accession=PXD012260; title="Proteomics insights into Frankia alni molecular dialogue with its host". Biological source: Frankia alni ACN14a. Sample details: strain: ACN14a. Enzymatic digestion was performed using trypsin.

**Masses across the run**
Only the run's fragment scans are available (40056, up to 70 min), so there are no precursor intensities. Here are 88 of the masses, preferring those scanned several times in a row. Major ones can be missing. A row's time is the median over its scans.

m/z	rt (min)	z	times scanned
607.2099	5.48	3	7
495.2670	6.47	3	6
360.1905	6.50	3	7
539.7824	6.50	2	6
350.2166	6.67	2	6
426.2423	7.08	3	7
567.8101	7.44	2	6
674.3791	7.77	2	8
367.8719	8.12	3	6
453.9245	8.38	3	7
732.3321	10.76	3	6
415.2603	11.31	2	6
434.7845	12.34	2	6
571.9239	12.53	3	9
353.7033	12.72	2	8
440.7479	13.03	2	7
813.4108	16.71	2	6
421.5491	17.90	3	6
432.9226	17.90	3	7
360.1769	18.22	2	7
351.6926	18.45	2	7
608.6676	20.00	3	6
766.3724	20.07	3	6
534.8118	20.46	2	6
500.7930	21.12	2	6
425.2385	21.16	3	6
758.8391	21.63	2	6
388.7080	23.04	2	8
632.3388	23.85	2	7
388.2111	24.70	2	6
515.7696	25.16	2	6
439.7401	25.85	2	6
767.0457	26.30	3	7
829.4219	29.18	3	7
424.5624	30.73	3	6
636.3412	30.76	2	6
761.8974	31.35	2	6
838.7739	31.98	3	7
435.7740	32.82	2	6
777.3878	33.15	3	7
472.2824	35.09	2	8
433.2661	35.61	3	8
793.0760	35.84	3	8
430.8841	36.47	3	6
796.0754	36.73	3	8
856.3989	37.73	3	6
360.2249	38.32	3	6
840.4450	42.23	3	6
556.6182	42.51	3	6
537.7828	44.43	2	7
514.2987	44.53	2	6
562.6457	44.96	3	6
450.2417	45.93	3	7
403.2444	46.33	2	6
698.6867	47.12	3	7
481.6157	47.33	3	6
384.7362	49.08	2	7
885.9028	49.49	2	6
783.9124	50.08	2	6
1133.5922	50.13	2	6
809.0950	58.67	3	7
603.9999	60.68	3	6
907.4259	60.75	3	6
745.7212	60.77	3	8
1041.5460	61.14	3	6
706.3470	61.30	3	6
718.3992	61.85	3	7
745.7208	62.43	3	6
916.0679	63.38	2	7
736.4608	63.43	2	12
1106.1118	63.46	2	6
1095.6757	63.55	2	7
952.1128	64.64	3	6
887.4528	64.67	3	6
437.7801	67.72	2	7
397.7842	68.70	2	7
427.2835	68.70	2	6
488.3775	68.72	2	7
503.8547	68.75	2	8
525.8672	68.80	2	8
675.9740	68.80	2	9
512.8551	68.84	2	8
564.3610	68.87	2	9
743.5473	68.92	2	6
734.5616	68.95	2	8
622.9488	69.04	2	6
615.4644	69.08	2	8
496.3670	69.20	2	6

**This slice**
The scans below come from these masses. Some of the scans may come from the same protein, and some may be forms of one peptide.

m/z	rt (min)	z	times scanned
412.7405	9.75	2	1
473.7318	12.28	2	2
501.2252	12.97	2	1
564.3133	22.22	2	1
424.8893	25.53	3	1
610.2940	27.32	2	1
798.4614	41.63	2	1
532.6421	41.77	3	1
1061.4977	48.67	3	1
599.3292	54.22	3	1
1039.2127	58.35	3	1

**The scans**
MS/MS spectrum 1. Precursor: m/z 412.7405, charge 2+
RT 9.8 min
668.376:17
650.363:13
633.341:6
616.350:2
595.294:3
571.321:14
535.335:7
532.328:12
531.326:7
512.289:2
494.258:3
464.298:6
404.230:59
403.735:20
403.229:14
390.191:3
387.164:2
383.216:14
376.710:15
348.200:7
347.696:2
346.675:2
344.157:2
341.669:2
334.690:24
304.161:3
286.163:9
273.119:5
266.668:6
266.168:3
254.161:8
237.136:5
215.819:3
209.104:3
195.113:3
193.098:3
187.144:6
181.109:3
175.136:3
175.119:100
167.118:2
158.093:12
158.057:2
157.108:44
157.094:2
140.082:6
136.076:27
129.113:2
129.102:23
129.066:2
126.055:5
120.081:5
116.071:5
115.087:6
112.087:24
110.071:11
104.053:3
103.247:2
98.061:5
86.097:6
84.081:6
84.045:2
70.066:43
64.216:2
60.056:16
Match: RPPIADR
Estimated confidence: near certain, 99%
Explained peaks: {"70.07": "imm(P)", "86.10": "imm(L/I)", "112.09": "imm(R-NH3)", "129.11": "a1", "157.11": "y1-H2O", "158.09": "y1-NH3", "167.12": "int. PP-CO", "175.12": "y1", "195.11": "int. PP", "237.14": "b2-NH3", "254.16": "b2", "273.12": "y2-NH3", "286.16": "y5(2+)", "334.69": "y6(2+)", "344.16": "y3-NH3", "403.74": "parent-H2O(2+)", "404.23": "parent-NH3(2+)", "464.30": "b4", "494.26": "int. PPIAD", "535.34": "b5", "571.32": "y5", "633.34": "b6-NH3", "650.36": "b6", "668.38": "y6"}

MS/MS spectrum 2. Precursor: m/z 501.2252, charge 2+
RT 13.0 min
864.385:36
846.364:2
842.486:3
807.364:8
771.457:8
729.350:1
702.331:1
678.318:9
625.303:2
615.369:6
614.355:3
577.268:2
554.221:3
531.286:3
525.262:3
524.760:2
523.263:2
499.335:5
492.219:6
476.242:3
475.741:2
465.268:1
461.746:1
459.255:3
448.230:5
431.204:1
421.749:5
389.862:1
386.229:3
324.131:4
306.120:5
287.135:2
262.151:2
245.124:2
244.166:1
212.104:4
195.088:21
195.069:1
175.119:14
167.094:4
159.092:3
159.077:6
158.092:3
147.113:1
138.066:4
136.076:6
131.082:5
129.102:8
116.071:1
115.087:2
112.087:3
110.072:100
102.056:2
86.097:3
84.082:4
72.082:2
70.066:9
Match: HGETEWSR
Estimated confidence: near certain, 99%
Explained peaks: {"102.06": "imm(E)", "110.07": "imm(H)", "112.09": "imm(R-NH3)", "158.09": "y1-NH3", "159.09": "imm(W)", "167.09": "a2", "175.12": "y1", "195.09": "b2", "245.12": "y2-NH3", "262.15": "y2", "306.12": "b3-H2O", "324.13": "b3", "431.20": "y3-NH3", "448.23": "y3", "492.22": "parent-H2O(2+)", "554.22": "b5", "577.27": "y4", "678.32": "y5", "807.36": "y6", "864.39": "y7"}

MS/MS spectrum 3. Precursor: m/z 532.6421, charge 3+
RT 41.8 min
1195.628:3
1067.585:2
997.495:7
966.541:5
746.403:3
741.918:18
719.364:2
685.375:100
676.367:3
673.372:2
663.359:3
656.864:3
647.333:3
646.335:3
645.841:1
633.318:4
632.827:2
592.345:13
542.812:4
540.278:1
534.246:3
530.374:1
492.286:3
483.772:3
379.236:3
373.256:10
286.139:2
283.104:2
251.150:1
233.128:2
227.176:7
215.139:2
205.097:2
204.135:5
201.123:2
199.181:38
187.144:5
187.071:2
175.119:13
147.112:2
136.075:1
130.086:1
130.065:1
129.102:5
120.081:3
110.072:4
Match: IIGEVTPERLDVVR
Estimated confidence: near certain, 99%
Explained peaks: {"175.12": "y1", "187.07": "int. GE", "199.18": "a2", "201.12": "int. VT", "227.18": "b2", "286.14": "int. GEV", "373.26": "y3", "379.24": "y6(2+)", "483.77": "y8-NH3(2+)", "492.29": "y8(2+)", "542.81": "y9(2+)", "592.35": "y10(2+)", "656.86": "y11(2+)", "676.37": "y12-H2O(2+)", "685.38": "y12(2+)", "741.92": "y13(2+)", "966.54": "y8-NH3", "1067.59": "y9-NH3"}

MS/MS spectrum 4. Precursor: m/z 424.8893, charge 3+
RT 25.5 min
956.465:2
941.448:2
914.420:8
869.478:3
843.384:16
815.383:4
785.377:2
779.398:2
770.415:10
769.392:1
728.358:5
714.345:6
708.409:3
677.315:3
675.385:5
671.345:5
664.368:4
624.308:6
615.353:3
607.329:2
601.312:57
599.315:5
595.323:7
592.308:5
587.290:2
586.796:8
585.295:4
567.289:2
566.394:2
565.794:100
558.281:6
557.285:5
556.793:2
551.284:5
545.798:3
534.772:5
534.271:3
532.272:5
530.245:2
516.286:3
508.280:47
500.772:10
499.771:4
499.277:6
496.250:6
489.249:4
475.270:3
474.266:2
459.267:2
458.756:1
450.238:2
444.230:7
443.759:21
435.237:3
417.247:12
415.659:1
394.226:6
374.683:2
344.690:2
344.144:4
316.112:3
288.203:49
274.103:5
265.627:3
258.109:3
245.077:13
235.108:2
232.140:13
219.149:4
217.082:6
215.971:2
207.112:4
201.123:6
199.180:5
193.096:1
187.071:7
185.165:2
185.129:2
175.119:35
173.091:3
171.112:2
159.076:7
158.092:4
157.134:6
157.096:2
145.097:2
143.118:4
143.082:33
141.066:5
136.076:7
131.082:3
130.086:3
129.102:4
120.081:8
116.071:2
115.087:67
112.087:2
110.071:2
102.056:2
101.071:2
Match: AADEVVRDEIR
Estimated confidence: near certain, 99%
Explained peaks: {"102.06": "imm(E)", "112.09": "imm(R-NH3)", "115.09": "a2", "143.08": "b2", "158.09": "y1-NH3", "159.08": "int. AD-CO", "175.12": "y1", "187.07": "int. AD", "217.08": "int. DE-CO", "245.08": "int. DE", "258.11": "b3", "288.20": "y2", "316.11": "int. ADE", "344.14": "int. DEV", "344.69": "y5(2+)", "394.23": "y6(2+)", "417.25": "y3", "443.76": "y7(2+)", "499.28": "y8-H2O(2+)", "499.77": "y8-NH3(2+)", "508.28": "y8(2+)", "532.27": "y4", "556.79": "y9-H2O(2+)", "557.29": "y9-NH3(2+)", "565.79": "y9(2+)", "592.31": "y10-H2O(2+)", "601.31": "y10(2+)", "671.35": "y5-NH3", "770.42": "y6-NH3", "869.48": "y7-NH3"}

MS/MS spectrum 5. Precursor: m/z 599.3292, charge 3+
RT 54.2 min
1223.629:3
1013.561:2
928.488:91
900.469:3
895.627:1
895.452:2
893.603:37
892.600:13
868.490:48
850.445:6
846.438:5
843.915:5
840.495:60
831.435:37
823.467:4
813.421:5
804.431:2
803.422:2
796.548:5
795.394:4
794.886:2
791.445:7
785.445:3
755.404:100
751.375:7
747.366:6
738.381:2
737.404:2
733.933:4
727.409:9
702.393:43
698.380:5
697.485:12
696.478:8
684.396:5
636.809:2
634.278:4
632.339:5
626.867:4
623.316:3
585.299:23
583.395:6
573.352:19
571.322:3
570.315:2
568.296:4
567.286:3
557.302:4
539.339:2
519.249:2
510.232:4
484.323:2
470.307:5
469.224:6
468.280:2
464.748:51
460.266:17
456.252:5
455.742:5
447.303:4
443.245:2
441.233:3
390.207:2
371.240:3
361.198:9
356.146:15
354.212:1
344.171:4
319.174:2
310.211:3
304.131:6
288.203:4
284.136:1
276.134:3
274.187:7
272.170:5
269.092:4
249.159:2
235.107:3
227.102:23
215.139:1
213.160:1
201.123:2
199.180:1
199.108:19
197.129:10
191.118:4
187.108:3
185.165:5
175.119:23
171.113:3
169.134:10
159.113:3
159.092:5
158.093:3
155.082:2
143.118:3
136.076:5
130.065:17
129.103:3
Match: RLGEELGLPEEIVWR
Estimated confidence: near certain, 99%
Explained peaks: {"143.12": "int. LG-CO", "158.09": "y1-NH3", "159.09": "imm(W)", "171.11": "int. LG", "175.12": "y1", "185.17": "int. IV-CO", "199.11": "int. PE-CO", "213.16": "int. IV", "227.10": "int. PE", "344.17": "y2-NH3", "356.15": "int. PEE", "361.20": "y2", "443.25": "y3-NH3", "455.74": "y7-H2O(2+)", "456.25": "b4", "460.27": "y3", "464.75": "y7(2+)", "557.30": "a5", "567.29": "b5-H2O", "568.30": "int. PEEIV", "573.35": "y4", "585.30": "b5", "698.38": "b6", "702.39": "y5", "727.41": "a7", "738.38": "b7-NH3", "755.40": "b7", "813.42": "y6-H2O", "831.44": "y6", "840.50": "a8", "868.49": "b8", "928.49": "y7", "1223.63": "b11"}

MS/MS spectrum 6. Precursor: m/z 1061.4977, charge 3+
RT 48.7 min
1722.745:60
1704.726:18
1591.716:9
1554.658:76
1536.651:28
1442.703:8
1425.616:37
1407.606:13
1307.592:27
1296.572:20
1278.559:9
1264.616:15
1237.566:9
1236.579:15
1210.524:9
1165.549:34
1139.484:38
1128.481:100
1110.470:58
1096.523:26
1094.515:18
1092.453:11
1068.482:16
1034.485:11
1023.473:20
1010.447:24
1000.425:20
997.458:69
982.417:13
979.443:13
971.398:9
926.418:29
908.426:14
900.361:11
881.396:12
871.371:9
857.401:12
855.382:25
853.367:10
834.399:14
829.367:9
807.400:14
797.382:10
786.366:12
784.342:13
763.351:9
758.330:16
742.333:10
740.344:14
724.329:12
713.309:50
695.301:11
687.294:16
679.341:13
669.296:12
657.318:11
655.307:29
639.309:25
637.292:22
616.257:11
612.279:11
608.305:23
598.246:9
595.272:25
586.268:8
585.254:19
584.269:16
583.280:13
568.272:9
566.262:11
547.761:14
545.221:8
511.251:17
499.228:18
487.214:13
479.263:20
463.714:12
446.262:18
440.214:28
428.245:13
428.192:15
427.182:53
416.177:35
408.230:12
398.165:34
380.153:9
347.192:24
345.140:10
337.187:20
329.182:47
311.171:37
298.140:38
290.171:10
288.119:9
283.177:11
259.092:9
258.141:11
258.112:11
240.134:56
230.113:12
Match: unassigned

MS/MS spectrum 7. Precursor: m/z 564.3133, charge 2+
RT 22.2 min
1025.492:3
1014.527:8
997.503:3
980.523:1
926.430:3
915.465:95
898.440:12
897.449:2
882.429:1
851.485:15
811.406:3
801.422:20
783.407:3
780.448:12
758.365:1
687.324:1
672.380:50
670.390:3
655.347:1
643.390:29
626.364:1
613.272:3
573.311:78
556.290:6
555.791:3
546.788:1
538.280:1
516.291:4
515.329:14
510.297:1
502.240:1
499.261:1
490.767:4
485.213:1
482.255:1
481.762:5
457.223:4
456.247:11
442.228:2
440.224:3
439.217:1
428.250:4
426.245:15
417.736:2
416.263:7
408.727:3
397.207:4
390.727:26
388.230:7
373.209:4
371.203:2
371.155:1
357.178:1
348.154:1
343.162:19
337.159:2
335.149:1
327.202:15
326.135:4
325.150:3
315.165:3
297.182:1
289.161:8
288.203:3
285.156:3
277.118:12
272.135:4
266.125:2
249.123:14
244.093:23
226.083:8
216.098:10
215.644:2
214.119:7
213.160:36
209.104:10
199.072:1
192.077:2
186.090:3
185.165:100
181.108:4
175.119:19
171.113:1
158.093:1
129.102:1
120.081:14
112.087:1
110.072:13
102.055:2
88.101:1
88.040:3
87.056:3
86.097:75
Match: IVNEVGQVNR
Estimated confidence: near certain, 99%
Explained peaks: {"86.10": "imm(L/I)", "87.06": "imm(N)", "102.06": "imm(E)", "112.09": "imm(R-NH3)", "158.09": "y1-NH3", "175.12": "y1", "185.17": "a2", "186.09": "int. GQ", "213.16": "b2", "214.12": "int. VN", "216.10": "int. NE-CO", "226.08": "int. NE-H2O", "244.09": "int. NE", "272.14": "y2-NH3", "285.16": "int. VGQ", "289.16": "y2", "325.15": "int. VNE-H2O", "327.20": "b3", "343.16": "int. VNE", "371.20": "y3-NH3", "388.23": "y3", "428.25": "a4", "439.22": "b4-NH3", "442.23": "int. VNEV", "456.25": "b4", "499.26": "y4-NH3", "516.29": "y4", "573.31": "y5", "655.35": "y6-NH3", "672.38": "y6", "783.41": "y7-H2O", "801.42": "y7", "897.45": "y8-H2O", "898.44": "y8-NH3", "915.47": "y8", "997.50": "y9-NH3", "1014.53": "y9"}
Probably mixed in: FEAHQVQIR (2+, m/z 564.30): b2 277.12, y2 288.20, b3 348.15, y3 416.26, b4 485.21, y4 515.33, b5 613.27, y5 643.39, y6 780.45, y7 851.49, y8 980.52

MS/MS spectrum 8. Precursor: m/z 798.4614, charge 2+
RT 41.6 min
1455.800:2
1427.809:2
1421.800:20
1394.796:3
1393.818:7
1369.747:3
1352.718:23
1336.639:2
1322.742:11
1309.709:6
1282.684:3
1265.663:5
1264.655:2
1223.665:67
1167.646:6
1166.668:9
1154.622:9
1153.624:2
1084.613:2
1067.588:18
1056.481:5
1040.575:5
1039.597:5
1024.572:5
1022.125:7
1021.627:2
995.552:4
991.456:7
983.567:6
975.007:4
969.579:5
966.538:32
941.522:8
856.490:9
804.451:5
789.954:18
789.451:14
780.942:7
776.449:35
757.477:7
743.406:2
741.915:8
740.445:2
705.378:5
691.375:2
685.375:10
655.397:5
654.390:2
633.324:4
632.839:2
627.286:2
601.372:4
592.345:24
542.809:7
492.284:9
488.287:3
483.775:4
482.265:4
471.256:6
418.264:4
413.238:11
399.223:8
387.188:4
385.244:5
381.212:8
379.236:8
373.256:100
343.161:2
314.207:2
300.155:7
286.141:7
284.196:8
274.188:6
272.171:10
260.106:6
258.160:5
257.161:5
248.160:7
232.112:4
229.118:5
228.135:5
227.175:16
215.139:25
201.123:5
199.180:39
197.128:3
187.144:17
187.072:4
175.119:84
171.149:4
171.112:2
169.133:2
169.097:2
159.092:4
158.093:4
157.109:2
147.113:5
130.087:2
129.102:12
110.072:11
The same neutral mass as scan 3, in a different charge state and at about the same time. The peaks in common include that scan's b2, y1, y3, y8(2+), y9(2+), y10(2+), y12(2+) and y13(2+).
Match: IIGEVTPERLDVVR
Estimated confidence: near certain, 99%
Explained peaks: {"157.11": "y1-H2O", "158.09": "y1-NH3", "171.11": "int. IG", "175.12": "y1", "187.07": "int. GE", "199.18": "a2", "201.12": "int. VT", "227.18": "b2", "229.12": "int. EV", "257.16": "y2-NH3", "274.19": "y2", "284.20": "b3", "286.14": "int. GEV", "300.16": "int. IGE", "373.26": "y3", "385.24": "a4", "387.19": "int. GEVT", "399.22": "int. IGEV", "413.24": "b4", "471.26": "y4-NH3", "483.78": "y8-NH3(2+)", "488.29": "y4", "492.28": "y8(2+)", "542.81": "y9(2+)", "592.35": "y10(2+)", "601.37": "y5", "685.38": "y12(2+)", "740.45": "y6-NH3", "741.92": "y13(2+)", "757.48": "y6", "789.45": "parent-H2O(2+)", "789.95": "parent-NH3(2+)", "966.54": "y8-NH3", "983.57": "y8", "995.55": "b9", "1067.59": "y9-NH3", "1084.61": "y9", "1223.67": "b11", "1322.74": "b12", "1352.72": "y12-NH3", "1369.75": "y12", "1421.80": "b13"}
Probably mixed in: TLVQDGDVLHVAVTK (2+, m/z 797.94): y1 147.11, b2 215.14, y2 248.16, b3 314.21, y4 418.26, y6 654.39, y11 1153.62

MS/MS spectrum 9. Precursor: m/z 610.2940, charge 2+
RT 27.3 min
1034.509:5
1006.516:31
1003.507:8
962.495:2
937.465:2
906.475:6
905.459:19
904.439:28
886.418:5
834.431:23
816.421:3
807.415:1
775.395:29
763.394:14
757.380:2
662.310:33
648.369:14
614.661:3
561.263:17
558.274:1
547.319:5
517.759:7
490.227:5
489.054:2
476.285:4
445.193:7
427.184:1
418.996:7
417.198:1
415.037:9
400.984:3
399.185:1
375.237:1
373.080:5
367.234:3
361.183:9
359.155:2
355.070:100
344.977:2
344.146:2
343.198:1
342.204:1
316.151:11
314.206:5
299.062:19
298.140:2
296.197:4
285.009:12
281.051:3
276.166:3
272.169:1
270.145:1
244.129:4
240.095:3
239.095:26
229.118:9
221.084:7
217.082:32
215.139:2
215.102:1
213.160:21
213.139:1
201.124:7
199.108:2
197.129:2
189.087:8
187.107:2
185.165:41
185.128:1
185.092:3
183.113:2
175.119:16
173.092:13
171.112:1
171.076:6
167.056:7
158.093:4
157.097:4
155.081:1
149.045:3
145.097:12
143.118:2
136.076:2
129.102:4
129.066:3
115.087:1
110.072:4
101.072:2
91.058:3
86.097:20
Match: TDVELTAEGER
Estimated confidence: near certain, 99%
Explained peaks: {"86.10": "imm(L/I)", "158.09": "y1-NH3", "175.12": "y1", "189.09": "a2", "217.08": "b2", "298.14": "b3-H2O", "316.15": "b3", "342.20": "int. VEL", "344.15": "int. DVE", "359.16": "int. TAEG", "361.18": "y3", "417.20": "a4", "427.18": "b4-H2O", "445.19": "b4", "490.23": "y4", "558.27": "b5", "561.26": "y5", "662.31": "y6", "757.38": "y7-H2O", "775.40": "y7", "904.44": "y8", "1003.51": "y9"}
Probably mixed in: LVTAADTATVTR (2+, m/z 609.84): b2 213.16, y2 276.17, b3 314.21, y3 375.24, y4 476.29, y5 547.32, y6 648.37, y7 763.39, y8 834.43, y10 1006.52

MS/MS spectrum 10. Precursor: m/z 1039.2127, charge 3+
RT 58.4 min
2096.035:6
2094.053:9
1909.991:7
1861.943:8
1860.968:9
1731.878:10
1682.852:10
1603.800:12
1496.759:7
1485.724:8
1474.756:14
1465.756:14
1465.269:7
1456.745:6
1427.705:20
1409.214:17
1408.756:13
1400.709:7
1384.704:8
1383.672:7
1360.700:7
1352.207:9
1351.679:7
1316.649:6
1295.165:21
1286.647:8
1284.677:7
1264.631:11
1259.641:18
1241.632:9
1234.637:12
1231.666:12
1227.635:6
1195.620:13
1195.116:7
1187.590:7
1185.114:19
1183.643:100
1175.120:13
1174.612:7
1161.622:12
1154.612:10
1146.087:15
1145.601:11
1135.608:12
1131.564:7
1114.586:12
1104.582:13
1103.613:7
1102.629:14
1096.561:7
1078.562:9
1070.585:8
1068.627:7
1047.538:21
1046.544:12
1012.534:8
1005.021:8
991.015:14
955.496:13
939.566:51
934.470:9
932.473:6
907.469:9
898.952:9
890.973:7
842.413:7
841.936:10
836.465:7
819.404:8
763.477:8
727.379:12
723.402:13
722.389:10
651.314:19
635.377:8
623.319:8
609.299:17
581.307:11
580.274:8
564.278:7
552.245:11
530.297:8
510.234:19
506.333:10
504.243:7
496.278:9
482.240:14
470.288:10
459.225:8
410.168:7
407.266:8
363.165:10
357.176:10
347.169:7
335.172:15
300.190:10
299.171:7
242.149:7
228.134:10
Match: AGAYFVLNAGGLSVLGHEHEAPVVEALNLPA
Estimated confidence: very likely, 90%
Explained peaks: {"300.19": "y3", "335.17": "a4", "363.17": "b4", "482.24": "a5", "510.23": "b5", "581.31": "a6", "609.30": "b6", "722.39": "b7", "819.40": "b8-NH3", "841.94": "y16(2+)", "907.47": "b9", "1047.54": "b21(2+)", "1096.56": "y22-NH3(2+)", "1145.60": "b23(2+)", "1195.12": "b24(2+)", "1195.62": "b24(2+)+i", "1259.64": "b25(2+)", "1286.65": "b26-NH3(2+)", "1295.17": "b26(2+)", "1351.68": "b27(2+)", "1456.75": "b29-NH3(2+)", "1465.27": "b29(2+)", "1682.85": "y16", "2094.05": "b21"}

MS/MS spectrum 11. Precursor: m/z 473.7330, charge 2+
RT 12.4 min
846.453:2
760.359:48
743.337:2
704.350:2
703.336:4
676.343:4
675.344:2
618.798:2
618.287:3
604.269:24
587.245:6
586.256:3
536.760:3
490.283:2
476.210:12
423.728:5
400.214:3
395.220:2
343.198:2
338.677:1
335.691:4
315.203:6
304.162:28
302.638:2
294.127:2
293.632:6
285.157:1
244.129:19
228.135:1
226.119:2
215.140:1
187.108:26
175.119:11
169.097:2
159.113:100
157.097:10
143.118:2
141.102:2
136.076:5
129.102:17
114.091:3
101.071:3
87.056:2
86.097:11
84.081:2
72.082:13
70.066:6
Match: SVGVQGDER
Estimated confidence: near certain, 99%
Explained peaks: {"72.08": "imm(V)", "101.07": "imm(Q)", "129.10": "int. VG-CO", "157.10": "int. VG", "159.11": "a2", "169.10": "b2-H2O", "175.12": "y1", "187.11": "b2", "226.12": "b3-H2O", "228.14": "int. VQ", "244.13": "b3", "285.16": "int. GVQ", "293.63": "y5-H2O(2+)", "294.13": "y5-NH3(2+)", "302.64": "y5(2+)", "304.16": "y2", "315.20": "a4", "343.20": "b4", "476.21": "y4", "586.26": "y5-H2O", "587.25": "y5-NH3", "604.27": "y5", "703.34": "y6", "743.34": "y7-NH3", "760.36": "y7"}

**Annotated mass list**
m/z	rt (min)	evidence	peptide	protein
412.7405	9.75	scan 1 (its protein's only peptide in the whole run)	RPPIADR	Uncharacterized protein (Q0RQY1) (rests on one peptide)
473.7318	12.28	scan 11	SVGVQGDER	guaA
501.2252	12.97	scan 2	HGETEWSR	Phosphoglycerate mutase family protein (Q0RQI8)
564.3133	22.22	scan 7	IVNEVGQVNR	guaA
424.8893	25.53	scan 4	AADEVVRDEIR	guaA
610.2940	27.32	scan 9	TDVELTAEGER	Phosphoglycerate mutase family protein (Q0RQI8)
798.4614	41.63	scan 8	IIGEVTPERLDVVR	guaA
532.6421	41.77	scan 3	IIGEVTPERLDVVR	guaA
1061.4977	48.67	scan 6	unknown	-
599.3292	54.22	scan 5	RLGEELGLPEEIVWR	guaA
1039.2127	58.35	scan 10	AGAYFVLNAGGLSVLGHEHEAPVVEALNLPA	Phosphoglycerate mutase family protein (Q0RQI8)

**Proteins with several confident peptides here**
- Scans 2, 9 and 10: 3 peptides of Phosphoglycerate mutase family protein (FRAAL1530, Q0RQI8). These scans cover residues 15-22, 30-40 and 170-200 of its 200 residues.
- Scans 3, 4, 5, 7, 8 and 11: 5 peptides of GMP synthase [glutamine-hydrolyzing] (guaA, Q0RRK6). These scans cover residues 422-436, 448-472, 493-501 and 537-546 of its 562 residues.